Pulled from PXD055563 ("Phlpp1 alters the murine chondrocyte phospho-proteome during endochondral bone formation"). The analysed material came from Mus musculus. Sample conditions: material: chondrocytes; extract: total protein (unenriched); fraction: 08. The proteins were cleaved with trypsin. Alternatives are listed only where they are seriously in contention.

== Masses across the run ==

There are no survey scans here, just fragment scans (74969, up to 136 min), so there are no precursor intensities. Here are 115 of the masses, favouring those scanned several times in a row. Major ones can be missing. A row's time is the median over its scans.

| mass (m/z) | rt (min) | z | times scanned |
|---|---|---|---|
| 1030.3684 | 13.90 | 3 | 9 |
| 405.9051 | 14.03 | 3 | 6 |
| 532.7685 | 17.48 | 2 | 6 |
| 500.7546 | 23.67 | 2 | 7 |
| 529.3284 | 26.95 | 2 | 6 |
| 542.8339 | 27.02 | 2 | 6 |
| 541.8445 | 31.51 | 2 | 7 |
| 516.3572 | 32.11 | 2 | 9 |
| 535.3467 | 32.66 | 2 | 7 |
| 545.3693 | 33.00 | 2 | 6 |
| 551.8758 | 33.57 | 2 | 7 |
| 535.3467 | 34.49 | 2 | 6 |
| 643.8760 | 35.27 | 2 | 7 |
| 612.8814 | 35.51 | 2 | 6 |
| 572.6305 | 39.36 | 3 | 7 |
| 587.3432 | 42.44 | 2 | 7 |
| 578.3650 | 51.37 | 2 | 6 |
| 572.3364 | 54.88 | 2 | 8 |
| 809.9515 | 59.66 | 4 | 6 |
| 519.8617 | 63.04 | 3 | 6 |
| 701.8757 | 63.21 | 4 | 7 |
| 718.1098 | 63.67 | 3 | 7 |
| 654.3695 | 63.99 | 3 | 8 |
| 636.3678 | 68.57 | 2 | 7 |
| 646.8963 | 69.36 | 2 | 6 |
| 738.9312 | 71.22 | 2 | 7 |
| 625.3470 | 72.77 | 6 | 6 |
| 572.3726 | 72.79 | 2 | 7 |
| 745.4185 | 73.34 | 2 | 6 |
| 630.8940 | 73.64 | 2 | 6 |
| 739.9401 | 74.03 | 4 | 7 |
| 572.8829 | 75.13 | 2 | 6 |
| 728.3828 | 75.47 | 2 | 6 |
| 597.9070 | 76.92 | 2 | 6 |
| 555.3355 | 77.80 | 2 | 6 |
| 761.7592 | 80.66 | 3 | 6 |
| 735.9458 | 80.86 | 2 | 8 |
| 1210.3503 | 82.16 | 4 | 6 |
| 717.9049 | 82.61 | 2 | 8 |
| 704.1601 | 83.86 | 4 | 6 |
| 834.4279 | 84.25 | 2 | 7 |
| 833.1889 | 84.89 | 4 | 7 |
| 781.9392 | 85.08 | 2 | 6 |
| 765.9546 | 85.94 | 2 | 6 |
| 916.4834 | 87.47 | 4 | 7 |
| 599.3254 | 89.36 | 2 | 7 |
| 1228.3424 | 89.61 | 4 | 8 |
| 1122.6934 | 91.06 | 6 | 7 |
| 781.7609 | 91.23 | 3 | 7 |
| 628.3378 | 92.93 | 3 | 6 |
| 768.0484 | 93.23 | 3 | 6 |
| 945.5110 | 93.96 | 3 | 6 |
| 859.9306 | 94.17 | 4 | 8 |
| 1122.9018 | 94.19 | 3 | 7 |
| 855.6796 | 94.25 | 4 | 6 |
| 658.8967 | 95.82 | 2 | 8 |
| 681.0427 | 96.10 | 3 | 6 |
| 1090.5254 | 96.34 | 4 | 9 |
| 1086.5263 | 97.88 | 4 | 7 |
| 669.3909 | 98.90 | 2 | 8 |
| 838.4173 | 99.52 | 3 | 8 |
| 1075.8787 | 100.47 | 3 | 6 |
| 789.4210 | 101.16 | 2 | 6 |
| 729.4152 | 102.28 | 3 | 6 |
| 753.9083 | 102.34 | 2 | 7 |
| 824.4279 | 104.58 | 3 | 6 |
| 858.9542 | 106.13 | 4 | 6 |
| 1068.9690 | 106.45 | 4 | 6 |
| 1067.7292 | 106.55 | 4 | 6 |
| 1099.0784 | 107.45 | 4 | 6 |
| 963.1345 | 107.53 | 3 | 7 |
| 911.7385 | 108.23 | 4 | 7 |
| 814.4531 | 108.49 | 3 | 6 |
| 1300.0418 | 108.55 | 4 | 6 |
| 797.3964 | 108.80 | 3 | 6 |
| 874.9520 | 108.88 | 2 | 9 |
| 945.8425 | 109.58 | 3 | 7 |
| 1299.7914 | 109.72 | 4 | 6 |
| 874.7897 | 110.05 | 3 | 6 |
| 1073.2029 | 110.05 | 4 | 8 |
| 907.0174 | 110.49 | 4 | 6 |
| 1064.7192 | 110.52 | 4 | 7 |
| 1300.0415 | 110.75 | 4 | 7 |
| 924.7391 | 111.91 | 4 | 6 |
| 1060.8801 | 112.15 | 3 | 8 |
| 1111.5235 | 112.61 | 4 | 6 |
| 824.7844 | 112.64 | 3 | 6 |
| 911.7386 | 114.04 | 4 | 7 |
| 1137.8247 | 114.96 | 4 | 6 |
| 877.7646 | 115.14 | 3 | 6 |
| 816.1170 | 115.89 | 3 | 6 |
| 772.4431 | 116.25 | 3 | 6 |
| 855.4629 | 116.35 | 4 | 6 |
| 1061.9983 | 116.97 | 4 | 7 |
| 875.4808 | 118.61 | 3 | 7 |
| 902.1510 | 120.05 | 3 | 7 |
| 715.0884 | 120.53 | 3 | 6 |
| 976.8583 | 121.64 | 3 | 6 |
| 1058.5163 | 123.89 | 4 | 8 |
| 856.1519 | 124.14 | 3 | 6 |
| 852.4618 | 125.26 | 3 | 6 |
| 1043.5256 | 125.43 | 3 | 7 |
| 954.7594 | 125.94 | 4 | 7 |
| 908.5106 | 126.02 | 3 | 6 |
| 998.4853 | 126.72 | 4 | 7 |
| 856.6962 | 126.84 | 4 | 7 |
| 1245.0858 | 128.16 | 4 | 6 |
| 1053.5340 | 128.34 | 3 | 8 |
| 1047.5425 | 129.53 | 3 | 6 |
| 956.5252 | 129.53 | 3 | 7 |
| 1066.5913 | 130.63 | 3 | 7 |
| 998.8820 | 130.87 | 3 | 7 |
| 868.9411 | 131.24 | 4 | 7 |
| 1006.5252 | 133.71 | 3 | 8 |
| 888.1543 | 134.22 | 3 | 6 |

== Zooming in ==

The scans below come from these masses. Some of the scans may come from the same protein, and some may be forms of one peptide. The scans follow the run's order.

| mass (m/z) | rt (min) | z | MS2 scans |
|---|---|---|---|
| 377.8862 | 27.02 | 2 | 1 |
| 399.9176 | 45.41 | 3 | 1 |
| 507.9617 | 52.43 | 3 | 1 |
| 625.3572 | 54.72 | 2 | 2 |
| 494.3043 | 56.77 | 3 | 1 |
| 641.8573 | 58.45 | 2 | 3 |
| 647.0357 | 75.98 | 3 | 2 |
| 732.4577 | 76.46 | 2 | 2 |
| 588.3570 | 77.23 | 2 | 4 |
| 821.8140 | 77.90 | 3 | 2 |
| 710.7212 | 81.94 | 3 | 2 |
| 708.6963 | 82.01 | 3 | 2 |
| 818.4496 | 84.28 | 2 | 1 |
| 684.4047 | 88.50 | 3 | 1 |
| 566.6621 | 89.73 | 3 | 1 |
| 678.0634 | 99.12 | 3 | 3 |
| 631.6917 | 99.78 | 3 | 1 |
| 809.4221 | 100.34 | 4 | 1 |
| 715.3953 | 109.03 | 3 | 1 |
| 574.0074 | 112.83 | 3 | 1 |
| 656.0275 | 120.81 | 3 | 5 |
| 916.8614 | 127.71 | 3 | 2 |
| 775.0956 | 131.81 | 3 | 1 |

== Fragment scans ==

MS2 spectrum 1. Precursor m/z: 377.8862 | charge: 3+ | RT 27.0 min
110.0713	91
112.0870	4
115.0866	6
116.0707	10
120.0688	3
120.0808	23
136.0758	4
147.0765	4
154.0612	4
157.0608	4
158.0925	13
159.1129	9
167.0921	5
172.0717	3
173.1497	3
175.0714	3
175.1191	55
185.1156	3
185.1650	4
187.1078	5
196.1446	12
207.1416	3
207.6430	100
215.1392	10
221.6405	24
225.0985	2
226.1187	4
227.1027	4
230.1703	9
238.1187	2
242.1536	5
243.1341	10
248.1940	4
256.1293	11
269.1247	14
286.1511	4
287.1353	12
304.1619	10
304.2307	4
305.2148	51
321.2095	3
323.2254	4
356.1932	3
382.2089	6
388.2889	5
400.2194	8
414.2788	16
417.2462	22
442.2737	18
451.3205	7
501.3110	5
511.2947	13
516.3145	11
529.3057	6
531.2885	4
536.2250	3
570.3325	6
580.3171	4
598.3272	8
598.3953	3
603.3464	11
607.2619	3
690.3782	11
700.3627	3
Possible sequences:
1. (tmtpro)-HSSVLER: firm, 99%
Matched peaks: 110.0713 is imm(H); 112.0870 is imm(R-17); 147.0765 is SS-28 internal; 157.0608 is SS-18 internal; 158.0925 is y1-17; 159.1129 is SV-28 internal; 175.0714 is SS internal; 175.1191 is y1; 187.1078 is SV internal; 215.1392 is LE-28 internal; 221.6405 is b1^2+; 243.1341 is LE internal; 286.1511 is y2-18; 287.1353 is y2-17; 304.1619 is y2; 305.2148 is intact tag; 400.2194 is y3-17; 414.2788 is a1; 417.2462 is y3; 442.2737 is b1; 501.3110 is a2; 511.2947 is b2-18; 516.3145 is y4; 529.3057 is b2; 598.3272 is b3-18; 603.3464 is y5; 690.3782 is y6

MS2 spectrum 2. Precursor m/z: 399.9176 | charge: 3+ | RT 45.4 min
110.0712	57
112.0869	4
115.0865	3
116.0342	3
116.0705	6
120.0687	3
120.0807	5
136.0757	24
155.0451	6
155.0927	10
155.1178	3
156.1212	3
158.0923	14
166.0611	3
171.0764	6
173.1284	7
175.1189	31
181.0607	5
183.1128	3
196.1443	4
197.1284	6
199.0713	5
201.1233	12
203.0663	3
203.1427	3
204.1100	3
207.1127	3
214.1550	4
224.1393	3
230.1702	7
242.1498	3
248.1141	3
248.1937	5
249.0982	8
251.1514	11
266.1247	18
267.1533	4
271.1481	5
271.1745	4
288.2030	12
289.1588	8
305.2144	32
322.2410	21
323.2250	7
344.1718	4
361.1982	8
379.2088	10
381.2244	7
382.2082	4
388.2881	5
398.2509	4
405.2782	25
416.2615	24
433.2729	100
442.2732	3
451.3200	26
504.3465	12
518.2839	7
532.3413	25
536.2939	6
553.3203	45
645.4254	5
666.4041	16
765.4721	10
Possible sequences:
1. (tmtpro)-QVLHQLR: good, 95%
Matched peaks: 110.0712 is imm(H); 112.0869 is imm(R-17); 158.0923 is y1-17; 175.1189 is y1; 214.1550 is QL-28 internal; 242.1498 is QL internal; 251.1514 is LH internal; 266.1247 is HQ internal; 271.1745 is y2-17; 288.2030 is y2; 305.2144 is intact tag; 379.2088 is LHQ internal; 398.2509 is y3-18; 405.2782 is a1; 416.2615 is y3; 433.2729 is b1; 504.3465 is a2; 532.3413 is b2; 536.2939 is y4-17; 553.3203 is y4; 645.4254 is b3; 666.4041 is y5; 765.4721 is y6

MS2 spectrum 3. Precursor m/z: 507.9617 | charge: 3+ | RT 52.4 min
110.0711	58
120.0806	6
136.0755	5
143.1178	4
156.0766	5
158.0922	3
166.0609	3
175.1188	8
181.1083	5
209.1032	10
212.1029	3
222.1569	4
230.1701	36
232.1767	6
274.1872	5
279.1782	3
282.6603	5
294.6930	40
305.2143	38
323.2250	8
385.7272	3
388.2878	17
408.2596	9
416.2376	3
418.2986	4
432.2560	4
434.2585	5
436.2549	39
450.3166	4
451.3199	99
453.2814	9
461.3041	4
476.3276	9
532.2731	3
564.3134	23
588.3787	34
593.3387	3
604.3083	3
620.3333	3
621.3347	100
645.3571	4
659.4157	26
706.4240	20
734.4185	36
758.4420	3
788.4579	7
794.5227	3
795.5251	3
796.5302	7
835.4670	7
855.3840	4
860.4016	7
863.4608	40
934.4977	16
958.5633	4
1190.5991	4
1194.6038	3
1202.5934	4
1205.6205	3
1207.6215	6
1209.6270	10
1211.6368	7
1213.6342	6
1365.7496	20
Possible sequences:
1. (tmtpro)-MQGLEAHK(tmtpro): firm, 99%
Matched peaks: 110.0711 is imm(H); 181.1083 is AH-28 internal; 209.1032 is AH internal; 294.6930 is y2^2+; 305.2143 is intact tag; 385.7272 is y4-18^2+; 408.2596 is a1; 436.2549 is b1; 451.3199 is y1; 564.3134 is b2; 588.3787 is y2; 593.3387 is a3; 604.3083 is b3-17; 621.3347 is b3; 659.4157 is y3; 706.4240 is a4; 734.4185 is b4; 788.4579 is y4; 835.4670 is a5; 863.4608 is b5; 934.4977 is b6; 958.5633 is y6

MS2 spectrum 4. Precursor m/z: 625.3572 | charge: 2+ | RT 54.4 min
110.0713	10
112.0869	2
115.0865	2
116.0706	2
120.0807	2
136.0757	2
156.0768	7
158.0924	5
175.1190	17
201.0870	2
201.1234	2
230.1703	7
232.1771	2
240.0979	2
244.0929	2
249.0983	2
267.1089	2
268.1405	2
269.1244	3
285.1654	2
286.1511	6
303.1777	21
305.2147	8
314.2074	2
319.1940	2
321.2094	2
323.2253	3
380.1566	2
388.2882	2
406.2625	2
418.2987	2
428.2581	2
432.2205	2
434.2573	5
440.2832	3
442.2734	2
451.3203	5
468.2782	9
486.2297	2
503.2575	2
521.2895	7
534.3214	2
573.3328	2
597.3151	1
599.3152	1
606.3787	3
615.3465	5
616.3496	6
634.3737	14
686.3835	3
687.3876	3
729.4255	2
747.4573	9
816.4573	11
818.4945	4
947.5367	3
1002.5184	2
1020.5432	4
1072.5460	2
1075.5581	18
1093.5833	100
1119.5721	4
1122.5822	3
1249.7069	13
Possible sequences:
1. (tmtpro)-ESLLAEQR: firm, 99%
Matched peaks: 112.0869 is imm(R-17); 158.0924 is y1-17; 175.1190 is y1; 285.1654 is y2-18; 286.1511 is y2-17; 303.1777 is y2; 305.2147 is intact tag; 314.2074 is SLL internal; 406.2625 is a1; 432.2205 is y3; 434.2573 is b1; 486.2297 is y4-17; 503.2575 is y4; 521.2895 is b2; 599.3152 is y5-17; 606.3787 is a3; 634.3737 is b3; 729.4255 is y6; 747.4573 is b4; 816.4573 is y7; 818.4945 is b5; 947.5367 is b6; 1249.7069 is parent

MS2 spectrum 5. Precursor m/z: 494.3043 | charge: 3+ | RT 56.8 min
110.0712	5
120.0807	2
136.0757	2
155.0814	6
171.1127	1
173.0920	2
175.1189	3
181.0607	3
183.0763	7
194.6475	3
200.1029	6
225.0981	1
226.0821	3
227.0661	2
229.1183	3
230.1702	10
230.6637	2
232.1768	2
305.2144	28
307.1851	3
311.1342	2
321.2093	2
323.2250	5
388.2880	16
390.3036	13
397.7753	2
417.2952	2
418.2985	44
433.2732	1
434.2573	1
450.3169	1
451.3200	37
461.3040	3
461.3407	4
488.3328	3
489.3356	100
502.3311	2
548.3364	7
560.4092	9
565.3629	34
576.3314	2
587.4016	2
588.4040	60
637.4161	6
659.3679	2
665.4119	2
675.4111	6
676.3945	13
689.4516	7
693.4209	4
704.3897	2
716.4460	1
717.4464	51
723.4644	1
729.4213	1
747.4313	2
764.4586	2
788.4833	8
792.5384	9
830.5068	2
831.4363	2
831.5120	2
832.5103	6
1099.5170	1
Possible sequences:
1. (tmtpro)-IAVEAQNK(tmtpro): firm, 99%
Matched peaks: 171.1127 is AV internal; 200.1029 is AQ internal; 229.1183 is VE internal; 305.2144 is intact tag; 390.3036 is a1; 418.2985 is b1; 451.3200 is y1; 461.3407 is a2; 489.3356 is b2; 548.3364 is y2-17; 560.4092 is a3; 565.3629 is y2; 588.4040 is b3; 675.4111 is y3-18; 676.3945 is y3-17; 689.4516 is a4; 693.4209 is y3; 717.4464 is b4; 747.4313 is y4-17; 764.4586 is y4; 788.4833 is b5

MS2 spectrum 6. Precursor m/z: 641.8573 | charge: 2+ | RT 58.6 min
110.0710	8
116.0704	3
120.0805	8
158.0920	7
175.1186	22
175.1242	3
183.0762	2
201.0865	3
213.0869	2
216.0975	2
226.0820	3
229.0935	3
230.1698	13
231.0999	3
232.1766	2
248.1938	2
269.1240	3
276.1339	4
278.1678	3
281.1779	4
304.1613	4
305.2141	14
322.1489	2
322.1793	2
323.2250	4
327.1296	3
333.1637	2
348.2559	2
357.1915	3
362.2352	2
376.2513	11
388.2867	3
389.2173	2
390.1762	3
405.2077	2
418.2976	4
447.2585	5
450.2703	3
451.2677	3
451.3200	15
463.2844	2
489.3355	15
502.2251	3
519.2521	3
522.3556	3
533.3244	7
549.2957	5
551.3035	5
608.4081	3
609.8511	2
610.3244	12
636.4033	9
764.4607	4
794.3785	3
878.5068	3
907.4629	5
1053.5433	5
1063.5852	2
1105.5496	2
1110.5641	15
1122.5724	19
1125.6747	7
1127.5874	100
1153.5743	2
Possible sequences:
1. (tmtpro)-ALFQNTER: firm, 99%
Matched peaks: 120.0805 is imm(F); 158.0920 is y1-17; 175.1186 is y1; 304.1613 is y2; 305.2141 is intact tag; 348.2559 is a1; 376.2513 is b1; 389.2173 is LFQ internal; 390.1762 is FQN internal; 405.2077 is y3; 489.3355 is b2; 502.2251 is y4-17; 519.2521 is y4; 608.4081 is a3; 636.4033 is b3; 764.4607 is b4; 794.3785 is y6; 878.5068 is b5; 907.4629 is y7

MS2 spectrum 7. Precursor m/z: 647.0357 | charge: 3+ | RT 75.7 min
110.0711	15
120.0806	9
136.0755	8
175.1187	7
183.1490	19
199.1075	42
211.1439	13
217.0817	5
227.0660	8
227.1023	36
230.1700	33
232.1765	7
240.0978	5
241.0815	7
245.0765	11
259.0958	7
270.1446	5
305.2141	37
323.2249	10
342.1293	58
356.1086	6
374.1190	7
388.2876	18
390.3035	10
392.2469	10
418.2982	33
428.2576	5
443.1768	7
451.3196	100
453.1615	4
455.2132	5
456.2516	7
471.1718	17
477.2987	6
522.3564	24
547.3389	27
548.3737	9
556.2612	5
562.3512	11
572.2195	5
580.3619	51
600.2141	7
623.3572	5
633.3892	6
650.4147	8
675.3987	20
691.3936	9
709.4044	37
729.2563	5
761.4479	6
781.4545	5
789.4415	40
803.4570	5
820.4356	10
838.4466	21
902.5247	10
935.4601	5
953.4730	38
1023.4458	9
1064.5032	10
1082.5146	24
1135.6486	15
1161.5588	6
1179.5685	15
Possible sequences:
1. (tmtpro)-LEQNLQQMQAK(tmtpro): firm, 99%
Matched peaks: 305.2141 is intact tag; 390.3035 is a1; 418.2982 is b1; 451.3196 is y1; 522.3564 is y2; 547.3389 is b2; 633.3892 is y3-17; 650.4147 is y3; 675.3987 is b3; 761.4479 is a4; 781.4545 is y4; 789.4415 is b4; 902.5247 is b5

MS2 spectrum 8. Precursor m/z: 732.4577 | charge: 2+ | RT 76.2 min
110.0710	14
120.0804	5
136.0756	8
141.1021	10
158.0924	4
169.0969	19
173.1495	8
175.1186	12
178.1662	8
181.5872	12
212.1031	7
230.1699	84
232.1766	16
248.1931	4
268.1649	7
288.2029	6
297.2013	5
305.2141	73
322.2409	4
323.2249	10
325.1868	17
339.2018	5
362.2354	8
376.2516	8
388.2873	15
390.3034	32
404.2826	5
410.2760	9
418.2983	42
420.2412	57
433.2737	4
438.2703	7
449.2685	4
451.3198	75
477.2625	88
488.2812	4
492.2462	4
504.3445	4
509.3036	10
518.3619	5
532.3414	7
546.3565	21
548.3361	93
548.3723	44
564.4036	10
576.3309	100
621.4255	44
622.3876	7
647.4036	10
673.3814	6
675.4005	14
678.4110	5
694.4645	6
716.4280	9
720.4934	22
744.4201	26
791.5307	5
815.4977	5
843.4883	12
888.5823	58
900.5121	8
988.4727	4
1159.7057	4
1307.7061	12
Possible sequences:
1. (tmtpro)-N(deam)GVPAVGLK(tmtpro): firm, 99%
Matched peaks: 141.1021 is PA-28 internal; 169.0969 is PA internal; 268.1649 is VPA internal; 305.2141 is intact tag; 325.1868 is GVPA internal; 420.2412 is b1; 438.2703 is PAVGL internal; 449.2685 is a2; 451.3198 is y1; 477.2625 is b2; 548.3361 is a3; 564.4036 is y2; 576.3309 is b3; 621.4255 is y3; 673.3814 is b4; 716.4280 is a5; 720.4934 is y4; 744.4201 is b5; 791.5307 is y5; 815.4977 is a6; 843.4883 is b6; 888.5823 is y6; 900.5121 is b7

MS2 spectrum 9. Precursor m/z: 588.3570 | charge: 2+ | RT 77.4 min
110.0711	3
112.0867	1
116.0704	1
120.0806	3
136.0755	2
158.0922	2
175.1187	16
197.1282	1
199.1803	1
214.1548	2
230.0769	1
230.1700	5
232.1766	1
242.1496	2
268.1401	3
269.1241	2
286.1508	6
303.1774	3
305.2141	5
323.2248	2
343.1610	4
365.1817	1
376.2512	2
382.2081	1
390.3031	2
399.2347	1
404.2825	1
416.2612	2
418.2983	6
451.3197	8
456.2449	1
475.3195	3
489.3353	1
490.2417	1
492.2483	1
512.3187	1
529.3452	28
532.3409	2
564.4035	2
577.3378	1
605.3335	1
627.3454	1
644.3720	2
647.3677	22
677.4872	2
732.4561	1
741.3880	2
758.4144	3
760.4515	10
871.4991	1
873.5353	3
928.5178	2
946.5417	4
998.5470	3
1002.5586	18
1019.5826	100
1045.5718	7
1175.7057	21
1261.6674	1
Possible sequences:
1. (tmtpro)-LNDLIQR: firm, 99%
Matched peaks: 112.0867 is imm(R-17); 158.0922 is y1-17; 175.1187 is y1; 286.1508 is y2-17; 303.1774 is y2; 305.2141 is intact tag; 343.1610 is NDL internal; 390.3031 is a1; 399.2347 is y3-17; 416.2612 is y3; 418.2983 is b1; 456.2449 is NDLI internal; 512.3187 is y4-17; 529.3452 is y4; 532.3409 is b2; 627.3454 is y5-17; 644.3720 is y5; 647.3677 is b3; 732.4561 is a4; 741.3880 is y6-17; 758.4144 is y6; 760.4515 is b4; 873.5353 is b5; 1175.7057 is parent

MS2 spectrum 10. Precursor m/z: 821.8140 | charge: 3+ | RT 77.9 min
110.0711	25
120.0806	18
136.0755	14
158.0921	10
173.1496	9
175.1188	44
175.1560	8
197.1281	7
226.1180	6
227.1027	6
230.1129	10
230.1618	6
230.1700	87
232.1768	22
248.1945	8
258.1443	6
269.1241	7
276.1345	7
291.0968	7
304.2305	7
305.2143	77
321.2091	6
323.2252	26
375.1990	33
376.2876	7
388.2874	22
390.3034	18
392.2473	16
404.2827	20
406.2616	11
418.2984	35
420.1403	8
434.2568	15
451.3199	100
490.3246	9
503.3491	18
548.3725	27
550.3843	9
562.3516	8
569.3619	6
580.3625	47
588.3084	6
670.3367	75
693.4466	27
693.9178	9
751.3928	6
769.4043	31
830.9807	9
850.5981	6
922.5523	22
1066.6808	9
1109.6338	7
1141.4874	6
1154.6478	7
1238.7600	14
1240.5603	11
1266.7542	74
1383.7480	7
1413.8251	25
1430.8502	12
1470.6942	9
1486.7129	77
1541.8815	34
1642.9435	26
Possible sequences:
1. (tmtpro)-LK(tmtpro)ESAEFQTQLEK(tmtpro): firm, 99%
Matched peaks: 120.0806 is imm(F); 305.2143 is intact tag; 390.3034 is a1; 418.2984 is b1; 451.3199 is y1; 490.3246 is b3^2+; 562.3516 is y2-18; 569.3619 is b5^2+; 580.3625 is y2; 693.4466 is y3; 850.5981 is b2; 922.5523 is y5; 1066.6808 is b4; 1238.7600 is a6; 1266.7542 is b6; 1413.8251 is b7; 1541.8815 is b8; 1642.9435 is b9

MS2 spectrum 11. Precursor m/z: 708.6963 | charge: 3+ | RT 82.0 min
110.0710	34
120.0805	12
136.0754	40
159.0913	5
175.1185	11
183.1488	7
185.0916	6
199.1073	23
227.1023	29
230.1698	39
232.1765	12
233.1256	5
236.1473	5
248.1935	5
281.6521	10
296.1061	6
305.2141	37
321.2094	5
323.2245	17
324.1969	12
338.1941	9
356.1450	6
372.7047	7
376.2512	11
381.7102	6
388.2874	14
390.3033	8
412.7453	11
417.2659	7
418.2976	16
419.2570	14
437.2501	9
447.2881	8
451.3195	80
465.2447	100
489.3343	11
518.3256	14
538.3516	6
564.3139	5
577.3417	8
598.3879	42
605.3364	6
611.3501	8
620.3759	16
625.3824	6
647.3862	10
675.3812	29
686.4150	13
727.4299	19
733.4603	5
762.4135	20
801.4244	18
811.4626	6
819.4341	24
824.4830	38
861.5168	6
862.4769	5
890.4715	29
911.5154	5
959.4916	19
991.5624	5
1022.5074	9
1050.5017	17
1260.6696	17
Possible sequences:
1. (tmtpro)-C(cam)PLSGAC(cam)YSPEFK(tmtpro): firm, 99%
Matched peaks: 120.0805 is imm(F); 136.0754 is imm(Y); 185.0916 is SP internal; 199.1073 is PE-28 internal; 227.1023 is PE internal; 305.2141 is intact tag; 412.7453 is y4^2+; 437.2501 is a1; 451.3195 is y1; 465.2447 is b1; 598.3879 is y2; 647.3862 is a3; 675.3812 is b3; 727.4299 is y3; 762.4135 is b4; 801.4244 is b5-18; 819.4341 is b5; 824.4830 is y4; 862.4769 is a6; 890.4715 is b6; 911.5154 is y5; 1022.5074 is a7; 1050.5017 is b7

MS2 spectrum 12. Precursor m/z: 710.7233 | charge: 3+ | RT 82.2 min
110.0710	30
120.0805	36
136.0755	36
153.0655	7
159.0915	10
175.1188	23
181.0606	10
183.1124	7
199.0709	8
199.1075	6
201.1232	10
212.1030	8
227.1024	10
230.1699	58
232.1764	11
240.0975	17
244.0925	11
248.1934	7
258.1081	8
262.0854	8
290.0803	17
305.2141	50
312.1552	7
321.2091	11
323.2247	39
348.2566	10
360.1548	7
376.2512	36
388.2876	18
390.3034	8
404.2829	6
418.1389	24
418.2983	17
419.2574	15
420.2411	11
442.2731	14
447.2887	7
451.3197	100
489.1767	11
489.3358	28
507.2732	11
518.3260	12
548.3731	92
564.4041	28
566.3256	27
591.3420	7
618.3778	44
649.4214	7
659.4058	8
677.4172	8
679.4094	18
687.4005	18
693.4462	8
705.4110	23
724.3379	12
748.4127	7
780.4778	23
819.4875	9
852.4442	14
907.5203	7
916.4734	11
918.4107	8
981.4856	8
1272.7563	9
Possible sequences:
1. (tmtpro)-AIESM(ox)EQQLSELK(tmtpro): firm, 99%
Matched peaks: 305.2141 is intact tag; 348.2566 is a1; 376.2512 is b1; 447.2887 is y5^2+; 451.3197 is y1; 489.3358 is b2; 564.4041 is y2; 618.3778 is b3; 677.4172 is a4; 687.4005 is b4-18; 693.4462 is y3; 705.4110 is b4; 780.4778 is y4; 852.4442 is b5; 981.4856 is b6

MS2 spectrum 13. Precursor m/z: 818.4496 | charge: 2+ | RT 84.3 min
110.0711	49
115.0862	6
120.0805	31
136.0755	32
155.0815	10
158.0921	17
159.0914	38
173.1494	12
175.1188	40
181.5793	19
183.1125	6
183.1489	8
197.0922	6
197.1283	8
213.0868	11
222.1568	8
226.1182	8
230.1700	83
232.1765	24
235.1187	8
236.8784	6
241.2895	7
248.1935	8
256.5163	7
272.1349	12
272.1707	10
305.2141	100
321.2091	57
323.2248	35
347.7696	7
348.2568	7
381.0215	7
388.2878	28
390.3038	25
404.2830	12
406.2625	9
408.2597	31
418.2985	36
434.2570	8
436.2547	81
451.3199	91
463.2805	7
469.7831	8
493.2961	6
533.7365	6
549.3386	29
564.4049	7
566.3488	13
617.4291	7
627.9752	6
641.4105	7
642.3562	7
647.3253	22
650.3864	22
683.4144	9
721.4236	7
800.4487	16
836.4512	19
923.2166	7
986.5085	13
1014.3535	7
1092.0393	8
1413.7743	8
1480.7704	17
Possible sequences:
1. (tmtpro)-MLTADSFDK(tmtpro): firm, 99%
Matched peaks: 120.0805 is imm(F); 305.2141 is intact tag; 408.2597 is a1; 436.2547 is b1; 451.3199 is y1; 549.3386 is b2; 566.3488 is y2; 650.3864 is b3; 721.4236 is b4; 800.4487 is y4; 836.4512 is b5; 986.5085 is y6

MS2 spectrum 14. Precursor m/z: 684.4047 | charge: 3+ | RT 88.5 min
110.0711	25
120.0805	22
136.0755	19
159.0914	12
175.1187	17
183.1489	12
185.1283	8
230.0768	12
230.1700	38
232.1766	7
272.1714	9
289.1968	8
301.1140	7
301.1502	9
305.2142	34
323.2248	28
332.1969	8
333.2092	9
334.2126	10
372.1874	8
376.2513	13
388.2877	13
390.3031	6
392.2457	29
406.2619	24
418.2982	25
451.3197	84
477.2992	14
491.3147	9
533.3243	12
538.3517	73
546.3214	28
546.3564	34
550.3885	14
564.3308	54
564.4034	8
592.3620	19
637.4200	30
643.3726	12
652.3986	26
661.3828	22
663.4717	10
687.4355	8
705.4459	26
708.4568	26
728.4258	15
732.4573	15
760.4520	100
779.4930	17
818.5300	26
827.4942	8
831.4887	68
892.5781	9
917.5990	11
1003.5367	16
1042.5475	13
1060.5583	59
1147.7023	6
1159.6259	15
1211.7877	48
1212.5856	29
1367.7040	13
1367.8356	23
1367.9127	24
Possible sequences:
1. (tmtpro)-ATSPVAN(deam)GGVLAAVSK(tmtpro): good, 95%
Matched peaks: 185.1283 is LA internal; 230.0768 is N(deam)GG internal; 301.1140 is AN(deam)GG internal; 305.2142 is intact tag; 376.2513 is b1; 451.3197 is y1; 477.2992 is b2; 538.3517 is y2; 546.3214 is b3-18; 564.3308 is b3; 637.4200 is y3; 643.3726 is b4-18; 661.3828 is b4; 708.4568 is y4; 732.4573 is a5; 760.4520 is b5; 779.4930 is y5; 831.4887 is b6; 892.5781 is y6; 1003.5367 is b8; 1042.5475 is b9-18; 1060.5583 is b9; 1159.6259 is b10

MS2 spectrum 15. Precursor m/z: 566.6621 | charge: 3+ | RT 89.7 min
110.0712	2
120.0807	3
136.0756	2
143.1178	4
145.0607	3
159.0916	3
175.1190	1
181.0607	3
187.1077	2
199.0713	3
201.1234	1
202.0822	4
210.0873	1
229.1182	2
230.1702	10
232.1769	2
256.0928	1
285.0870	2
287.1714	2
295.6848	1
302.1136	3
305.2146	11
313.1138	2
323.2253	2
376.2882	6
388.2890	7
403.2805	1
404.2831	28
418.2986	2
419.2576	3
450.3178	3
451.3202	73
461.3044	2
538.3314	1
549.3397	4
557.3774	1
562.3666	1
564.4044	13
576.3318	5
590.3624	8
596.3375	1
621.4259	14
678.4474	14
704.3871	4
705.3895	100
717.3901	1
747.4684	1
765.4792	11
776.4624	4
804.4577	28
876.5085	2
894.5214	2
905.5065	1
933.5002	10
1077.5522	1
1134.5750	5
Possible sequences:
1. (tmtpro)-VWDVESGGLK(tmtpro): firm, 99%
Matched peaks: 145.0607 is SG internal; 159.0916 is imm(W); 201.1234 is VE-28 internal; 202.0822 is SGG internal; 229.1182 is VE internal; 302.1136 is WD internal; 305.2146 is intact tag; 376.2882 is a1; 404.2831 is b1; 451.3202 is y1; 562.3666 is a2; 564.4044 is y2; 590.3624 is b2; 621.4259 is y3; 678.4474 is y4; 705.3895 is b3; 747.4684 is y5-18; 765.4792 is y5; 776.4624 is a4; 804.4577 is b4; 876.5085 is y6-18; 894.5214 is y6; 905.5065 is a5; 933.5002 is b5; 1077.5522 is b7; 1134.5750 is b8

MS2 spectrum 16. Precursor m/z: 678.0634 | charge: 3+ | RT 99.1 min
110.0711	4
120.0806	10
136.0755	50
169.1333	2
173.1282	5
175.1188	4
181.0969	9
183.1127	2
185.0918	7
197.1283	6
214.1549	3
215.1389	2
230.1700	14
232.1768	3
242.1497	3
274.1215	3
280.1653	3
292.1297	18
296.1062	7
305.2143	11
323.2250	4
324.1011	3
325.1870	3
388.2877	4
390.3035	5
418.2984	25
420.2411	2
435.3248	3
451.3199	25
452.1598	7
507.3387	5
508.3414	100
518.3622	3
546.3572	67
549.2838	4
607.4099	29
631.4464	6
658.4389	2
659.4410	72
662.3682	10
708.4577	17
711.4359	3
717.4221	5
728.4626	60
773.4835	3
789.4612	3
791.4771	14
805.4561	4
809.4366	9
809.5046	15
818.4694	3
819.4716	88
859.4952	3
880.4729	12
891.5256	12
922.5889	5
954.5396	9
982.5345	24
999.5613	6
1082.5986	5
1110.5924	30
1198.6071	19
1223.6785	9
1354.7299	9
Possible sequences:
1. (tmtpro)-LQLC(cam)YQLTTVGK(tmtpro): firm, 99%
Matched peaks: 136.0755 is imm(Y); 197.1283 is LT-18 internal; 214.1549 is QL-28 internal; 215.1389 is LT internal; 242.1497 is QL internal; 274.1215 is LC(cam) internal; 292.1297 is YQ internal; 296.1062 is C(cam)Y-28 internal; 305.2143 is intact tag; 324.1011 is C(cam)Y internal; 390.3035 is a1; 418.2984 is b1; 451.3199 is y1; 452.1598 is C(cam)YQ internal; 508.3414 is y2; 518.3622 is a2; 546.3572 is b2; 607.4099 is y3; 631.4464 is a3; 659.4410 is b3; 708.4577 is y4; 791.4771 is a4; 809.5046 is y5; 819.4716 is b4; 922.5889 is y6; 954.5396 is a5; 982.5345 is b5; 1082.5986 is a6; 1110.5924 is b6; 1223.6785 is b7

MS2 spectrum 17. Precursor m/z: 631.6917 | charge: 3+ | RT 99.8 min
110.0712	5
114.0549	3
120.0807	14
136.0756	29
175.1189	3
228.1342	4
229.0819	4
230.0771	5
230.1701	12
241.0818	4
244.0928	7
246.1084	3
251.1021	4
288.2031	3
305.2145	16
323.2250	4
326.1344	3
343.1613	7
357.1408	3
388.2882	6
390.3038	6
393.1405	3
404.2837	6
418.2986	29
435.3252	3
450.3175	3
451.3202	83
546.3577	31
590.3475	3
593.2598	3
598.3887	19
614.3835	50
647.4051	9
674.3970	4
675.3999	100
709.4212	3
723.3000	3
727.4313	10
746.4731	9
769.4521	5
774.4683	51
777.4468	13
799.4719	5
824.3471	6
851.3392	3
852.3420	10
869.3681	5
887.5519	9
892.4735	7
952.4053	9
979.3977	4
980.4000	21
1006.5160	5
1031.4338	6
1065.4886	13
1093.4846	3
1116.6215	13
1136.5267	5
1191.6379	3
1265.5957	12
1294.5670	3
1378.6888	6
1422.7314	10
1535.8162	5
Possible sequences:
1. (tmtpro)-LQEVLNDYYK(tmtpro): firm, 99%
Matched peaks: 136.0756 is imm(Y); 228.1342 is LN internal; 230.0771 is ND internal; 305.2145 is intact tag; 343.1613 is LND internal; 390.3038 is a1; 393.1405 is NDY internal; 418.2986 is b1; 451.3202 is y1; 546.3577 is b2; 614.3835 is y2; 647.4051 is a3; 675.3999 is b3; 746.4731 is a4; 774.4683 is b4; 777.4468 is y3; 887.5519 is b5; 892.4735 is y4; 1006.5160 is y5; 1116.6215 is b7

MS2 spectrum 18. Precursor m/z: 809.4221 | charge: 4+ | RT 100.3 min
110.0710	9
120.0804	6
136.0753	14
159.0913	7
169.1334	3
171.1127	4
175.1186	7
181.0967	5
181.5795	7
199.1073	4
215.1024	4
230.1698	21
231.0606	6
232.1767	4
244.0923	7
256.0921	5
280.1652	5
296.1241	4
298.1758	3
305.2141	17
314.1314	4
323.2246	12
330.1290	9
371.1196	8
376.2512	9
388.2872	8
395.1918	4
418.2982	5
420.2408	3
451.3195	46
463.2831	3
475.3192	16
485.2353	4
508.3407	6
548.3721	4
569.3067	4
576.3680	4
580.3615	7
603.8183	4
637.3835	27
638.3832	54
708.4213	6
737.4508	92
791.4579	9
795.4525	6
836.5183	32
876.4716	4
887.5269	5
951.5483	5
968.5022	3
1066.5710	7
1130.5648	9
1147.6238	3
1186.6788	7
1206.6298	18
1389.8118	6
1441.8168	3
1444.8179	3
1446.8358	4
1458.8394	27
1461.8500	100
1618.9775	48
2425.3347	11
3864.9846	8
Possible sequences:
1. (tmtpro)-AVYVVDDASVLGAQDPTVYGDSAGEK(tmtpro): firm, 99%
Matched peaks: 136.0753 is imm(Y); 171.1127 is LG internal; 181.0967 is PT-18 internal; 199.1073 is PT internal; 215.1024 is VD internal; 231.0606 is DD internal; 244.0923 is QD internal; 280.1652 is PTV-18 internal; 298.1758 is PTV internal; 305.2141 is intact tag; 330.1290 is VDD internal; 376.2512 is b1; 451.3195 is y1; 475.3192 is b2; 580.3615 is y2; 637.3835 is y3; 638.3832 is b3; 708.4213 is y4; 737.4508 is b4; 795.4525 is y5; 836.5183 is b5; 951.5483 is b6; 1066.5710 is b7; 1130.5648 is y8; 1206.6298 is b9-18

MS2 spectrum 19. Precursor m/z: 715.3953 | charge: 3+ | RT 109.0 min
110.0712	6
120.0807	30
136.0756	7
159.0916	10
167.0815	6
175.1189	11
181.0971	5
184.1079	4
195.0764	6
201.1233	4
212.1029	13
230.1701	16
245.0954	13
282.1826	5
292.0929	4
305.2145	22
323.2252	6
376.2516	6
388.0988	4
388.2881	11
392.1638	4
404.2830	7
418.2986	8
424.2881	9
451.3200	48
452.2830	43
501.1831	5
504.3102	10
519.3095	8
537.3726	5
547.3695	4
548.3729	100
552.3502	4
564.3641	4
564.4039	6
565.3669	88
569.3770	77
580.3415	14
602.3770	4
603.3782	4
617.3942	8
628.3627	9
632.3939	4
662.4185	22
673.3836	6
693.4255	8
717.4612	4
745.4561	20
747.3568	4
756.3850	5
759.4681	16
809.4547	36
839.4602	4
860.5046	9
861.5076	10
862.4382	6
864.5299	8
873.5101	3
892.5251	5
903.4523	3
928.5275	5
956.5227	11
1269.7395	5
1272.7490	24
Possible sequences:
1. (tmtpro)-FLPM(ox)FLSDNPNPK(tmtpro): firm, 99%
Matched peaks: 120.0807 is imm(F); 184.1079 is NP-28 internal; 201.1233 is LS internal; 212.1029 is NP internal; 245.0954 is PM(ox) internal; 305.2145 is intact tag; 392.1638 is PM(ox)F internal; 424.2881 is a1; 451.3200 is y1; 452.2830 is b1; 537.3726 is a2; 548.3729 is y2; 565.3669 is b2; 662.4185 is b3; 745.4561 is b4-64; 759.4681 is y4; 809.4547 is b4; 873.5101 is y5; 892.5251 is b5-64; 928.5275 is a5; 956.5227 is b5

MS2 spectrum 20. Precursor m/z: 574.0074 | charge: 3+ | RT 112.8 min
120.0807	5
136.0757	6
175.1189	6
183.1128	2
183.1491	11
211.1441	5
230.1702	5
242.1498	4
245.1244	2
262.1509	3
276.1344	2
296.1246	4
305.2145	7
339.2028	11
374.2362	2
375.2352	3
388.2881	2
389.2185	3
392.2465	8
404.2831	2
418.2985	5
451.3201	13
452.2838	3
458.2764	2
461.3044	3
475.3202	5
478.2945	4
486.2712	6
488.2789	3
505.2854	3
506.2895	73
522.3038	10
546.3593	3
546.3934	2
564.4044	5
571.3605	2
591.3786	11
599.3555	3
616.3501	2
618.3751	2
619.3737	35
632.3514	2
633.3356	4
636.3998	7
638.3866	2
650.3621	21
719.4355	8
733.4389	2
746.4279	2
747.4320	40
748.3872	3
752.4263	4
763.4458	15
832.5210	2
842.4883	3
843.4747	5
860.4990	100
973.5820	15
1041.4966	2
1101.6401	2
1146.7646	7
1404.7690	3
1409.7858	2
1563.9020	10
Possible sequences:
1. (tmtpro)-SNLQLPLQFLSR: firm, 99%
Matched peaks: 120.0807 is imm(F); 175.1189 is y1; 183.1491 is LP-28 internal; 211.1441 is LP internal; 242.1498 is LQ internal; 245.1244 is y2-17; 262.1509 is y2; 276.1344 is QF internal; 305.2145 is intact tag; 339.2028 is QLP internal; 375.2352 is y3; 389.2185 is LQF internal; 392.2465 is b1; 452.2838 is LQLP internal; 478.2945 is a2; 486.2712 is PLQF internal; 488.2789 is b2-18; 506.2895 is b2; 522.3038 is y4; 591.3786 is a3; 599.3555 is y10-17^2+; 619.3737 is b3; 632.3514 is y5-18; 633.3356 is y5-17; 650.3621 is y5; 719.4355 is a4; 747.4320 is b4; 763.4458 is y6; 842.4883 is y7-18; 973.5820 is y8; 1101.6401 is y9

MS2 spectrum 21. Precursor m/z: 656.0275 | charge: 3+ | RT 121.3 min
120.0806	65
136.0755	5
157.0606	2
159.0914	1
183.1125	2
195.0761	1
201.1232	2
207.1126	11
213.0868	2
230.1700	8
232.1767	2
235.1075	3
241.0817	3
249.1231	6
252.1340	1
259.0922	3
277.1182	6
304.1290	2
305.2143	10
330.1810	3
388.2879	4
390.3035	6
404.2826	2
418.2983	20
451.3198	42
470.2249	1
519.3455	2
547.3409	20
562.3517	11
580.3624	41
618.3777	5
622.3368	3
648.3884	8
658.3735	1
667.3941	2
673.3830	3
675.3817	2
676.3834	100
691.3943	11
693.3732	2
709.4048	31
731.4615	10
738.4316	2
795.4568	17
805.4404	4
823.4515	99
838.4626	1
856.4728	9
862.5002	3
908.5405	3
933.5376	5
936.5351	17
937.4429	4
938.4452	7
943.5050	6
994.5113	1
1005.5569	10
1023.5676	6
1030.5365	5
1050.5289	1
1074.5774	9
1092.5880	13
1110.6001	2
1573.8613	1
Possible sequences:
1. (tmtpro)-IEEFLSSFEEK(tmtpro): firm, 99%
Matched peaks: 120.0806 is imm(F); 183.1125 is LS-18 internal; 201.1232 is LS internal; 207.1126 is SF-28 internal; 235.1075 is SF internal; 241.0817 is EE-18 internal; 249.1231 is EF-28 internal; 259.0922 is EE internal; 277.1182 is EF internal; 305.2143 is intact tag; 390.3035 is a1; 418.2983 is b1; 451.3198 is y1; 519.3455 is a2; 547.3409 is b2; 562.3517 is y2-18; 580.3624 is y2; 648.3884 is a3; 658.3735 is b3-18; 676.3834 is b3; 691.3943 is y3-18; 709.4048 is y3; 795.4568 is a4; 805.4404 is b4-18; 823.4515 is b4; 838.4626 is y4-18; 856.4728 is y4; 908.5405 is a5; 936.5351 is b5; 943.5050 is y5; 1005.5569 is b6-18; 1023.5676 is b6; 1030.5365 is y6; 1092.5880 is b7-18; 1110.6001 is b7

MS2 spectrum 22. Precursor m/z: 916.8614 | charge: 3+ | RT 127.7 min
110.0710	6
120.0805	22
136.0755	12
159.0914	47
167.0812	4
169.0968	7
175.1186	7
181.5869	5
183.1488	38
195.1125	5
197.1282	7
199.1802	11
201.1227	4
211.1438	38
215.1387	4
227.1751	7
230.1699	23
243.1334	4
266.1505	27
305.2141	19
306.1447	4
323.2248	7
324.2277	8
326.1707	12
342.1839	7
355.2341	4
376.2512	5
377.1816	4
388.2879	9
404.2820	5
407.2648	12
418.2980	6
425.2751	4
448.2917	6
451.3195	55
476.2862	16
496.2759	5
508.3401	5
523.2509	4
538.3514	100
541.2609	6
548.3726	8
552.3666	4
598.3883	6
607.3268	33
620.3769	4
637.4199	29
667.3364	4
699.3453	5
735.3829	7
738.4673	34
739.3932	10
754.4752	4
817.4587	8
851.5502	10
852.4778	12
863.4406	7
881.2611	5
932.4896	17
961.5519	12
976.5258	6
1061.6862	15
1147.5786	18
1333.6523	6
Possible sequences:
1. LLQPPAPIMPLDTNWPLLTVSK(tmtpro): good, 90%
Matched peaks: 159.0914 is imm(W); 199.1802 is a2; 227.1751 is b2; 266.1505 is PPA internal; 305.2141 is intact tag; 324.2277 is PLL internal; 326.1707 is PLD internal; 342.1839 is PIM internal; 355.2341 is b3; 425.2751 is PLLT internal; 451.3195 is y1; 476.2862 is PPAPI internal; 538.3514 is y2; 541.2609 is PLDTN internal; 607.3268 is PPAPIM internal; 620.3769 is b6; 637.4199 is y3; 738.4673 is y4; 851.5502 is y5; 961.5519 is b9; 1061.6862 is y7

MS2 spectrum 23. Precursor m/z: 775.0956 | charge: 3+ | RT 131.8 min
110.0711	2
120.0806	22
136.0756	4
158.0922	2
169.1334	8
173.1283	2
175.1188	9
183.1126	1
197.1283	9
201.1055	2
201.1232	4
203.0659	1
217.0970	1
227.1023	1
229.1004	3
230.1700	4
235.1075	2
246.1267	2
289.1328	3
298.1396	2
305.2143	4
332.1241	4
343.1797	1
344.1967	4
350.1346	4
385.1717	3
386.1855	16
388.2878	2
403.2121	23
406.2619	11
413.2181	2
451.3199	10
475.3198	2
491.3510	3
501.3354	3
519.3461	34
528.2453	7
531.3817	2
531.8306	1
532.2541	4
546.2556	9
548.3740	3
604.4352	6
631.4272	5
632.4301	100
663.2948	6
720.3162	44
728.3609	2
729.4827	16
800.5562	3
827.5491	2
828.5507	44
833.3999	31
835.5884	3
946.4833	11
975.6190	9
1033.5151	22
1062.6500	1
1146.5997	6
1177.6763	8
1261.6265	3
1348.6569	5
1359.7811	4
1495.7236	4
Possible sequences:
1. (tmtpro)-TIIPVFSDLSILGMEPMR: firm, 99%
Matched peaks: 120.0806 is imm(F); 158.0922 is y1-17; 169.1334 is PV-28 internal; 173.1283 is LS-28 internal; 175.1188 is y1; 183.1126 is LS-18 internal; 197.1283 is PV internal; 201.1055 is PM-28 internal; 201.1232 is LS internal; 203.0659 is SD internal; 217.0970 is FS-18 internal; 227.1023 is EP internal; 229.1004 is PM internal; 235.1075 is FS internal; 289.1328 is y2-17; 305.2143 is intact tag; 332.1241 is FSD-18 internal; 344.1967 is PVF internal; 350.1346 is FSD internal; 386.1855 is y3-17; 403.2121 is y3; 406.2619 is b1; 491.3510 is a2; 501.3354 is b2-18; 519.3461 is b2; 532.2541 is y4; 546.2556 is PVFSD internal; 604.4352 is a3; 632.4301 is b3; 663.2948 is y5; 720.3162 is y6; 729.4827 is b4; 800.5562 is a5; 828.5507 is b5; 833.3999 is y7; 946.4833 is y8; 975.6190 is b6; 1033.5151 is y9; 1062.6500 is b7; 1146.5997 is y10; 1177.6763 is b8; 1261.6265 is y11; 1348.6569 is y12; 1359.7811 is b10-18; 1495.7236 is y13

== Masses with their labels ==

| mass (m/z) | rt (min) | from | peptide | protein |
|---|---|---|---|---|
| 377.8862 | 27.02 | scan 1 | (tmtpro)-HSSVLER | Tpr |
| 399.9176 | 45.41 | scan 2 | (tmtpro)-QVLHQLR | Zw10 (or a close relative) |
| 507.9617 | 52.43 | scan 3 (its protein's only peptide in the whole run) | (tmtpro)-MQGLEAHK(tmtpro) | Slc25a1 (rests on one peptide) |
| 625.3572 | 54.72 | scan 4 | (tmtpro)-ESLLAEQR | Tpr |
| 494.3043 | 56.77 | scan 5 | (tmtpro)-IAVEAQNK(tmtpro) | Tpr |
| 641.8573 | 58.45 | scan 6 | (tmtpro)-ALFQNTER | Zw10 |
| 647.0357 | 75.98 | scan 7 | (tmtpro)-LEQNLQQMQAK(tmtpro) | Tpr |
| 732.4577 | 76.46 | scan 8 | (tmtpro)-N(deam)GVPAVGLK(tmtpro) | Copa |
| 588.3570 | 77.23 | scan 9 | (tmtpro)-LNDLIQR | Copa (or a close relative) |
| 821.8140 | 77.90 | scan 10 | (tmtpro)-LK(tmtpro)ESAEFQTQLEK(tmtpro) | Tpr |
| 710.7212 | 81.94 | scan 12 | (tmtpro)-AIESM(ox)EQQLSELK(tmtpro) | Tpr |
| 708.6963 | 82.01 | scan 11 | (tmtpro)-C(cam)PLSGAC(cam)YSPEFK(tmtpro) | Copa |
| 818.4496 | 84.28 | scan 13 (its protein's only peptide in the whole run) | (tmtpro)-MLTADSFDK(tmtpro) | Trmt5 (rests on one peptide) |
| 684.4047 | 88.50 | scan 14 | (tmtpro)-ATSPVAN(deam)GGVLAAVSK(tmtpro) | Kti12 |
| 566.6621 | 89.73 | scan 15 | (tmtpro)-VWDVESGGLK(tmtpro) | Wdr12 |
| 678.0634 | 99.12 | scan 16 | (tmtpro)-LQLC(cam)YQLTTVGK(tmtpro) | Copa |
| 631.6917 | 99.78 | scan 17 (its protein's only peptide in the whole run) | (tmtpro)-LQEVLNDYYK(tmtpro) | Ltv1 (rests on one peptide) |
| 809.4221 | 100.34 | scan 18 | (tmtpro)-AVYVVDDASVLGAQDPTVYGDSAGEK(tmtpro) | Kti12 |
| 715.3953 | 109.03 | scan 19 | (tmtpro)-FLPM(ox)FLSDNPNPK(tmtpro) | Npc1 |
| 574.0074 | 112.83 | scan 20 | (tmtpro)-SNLQLPLQFLSR | Npc1 |
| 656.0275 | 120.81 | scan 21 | (tmtpro)-IEEFLSSFEEK(tmtpro) | Nrdc |
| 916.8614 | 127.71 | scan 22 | LLQPPAPIMPLDTNWPLLTVSK(tmtpro) | Copa |
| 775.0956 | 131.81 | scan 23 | (tmtpro)-TIIPVFSDLSILGMEPMR | Npc1 |

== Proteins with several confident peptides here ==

- Scans 1, 4, 5, 7, 10 and 12: 6 peptides of Nucleoprotein TPR (Tpr, F6ZDS4). These scans cover residues 552-558, 877-884, 1068-1080, 1099-1111, 1148-1155 and 1360-1370 of its 2431 residues.
- Scans 2 and 6: 2 peptides of Centromere/kinetochore protein zw10 homolog (Zw10, O54692). These scans cover residues 628-634 and 763-770 of its 779 residues. 1 of the peptides could also come from a close relative.
- Scans 8, 9, 11, 16 and 22: 5 peptides of Coatomer subunit alpha (Copa, Q8CIE6). These scans cover residues 794-815, 994-1021 and 1185-1197 of its 1224 residues. 1 of the peptides could also come from a close relative.
- Scans 14 and 18: 2 peptides of Protein KTI12 homolog (Kti12, Q9D1R2). These scans cover residues 31-56 and 155-170 of its 351 residues.
- Scans 19, 20 and 23: 3 peptides of NPC intracellular cholesterol transporter 1 (Npc1, O35604). These scans cover residues 85-96, 204-221 and 998-1010 of its 1277 residues.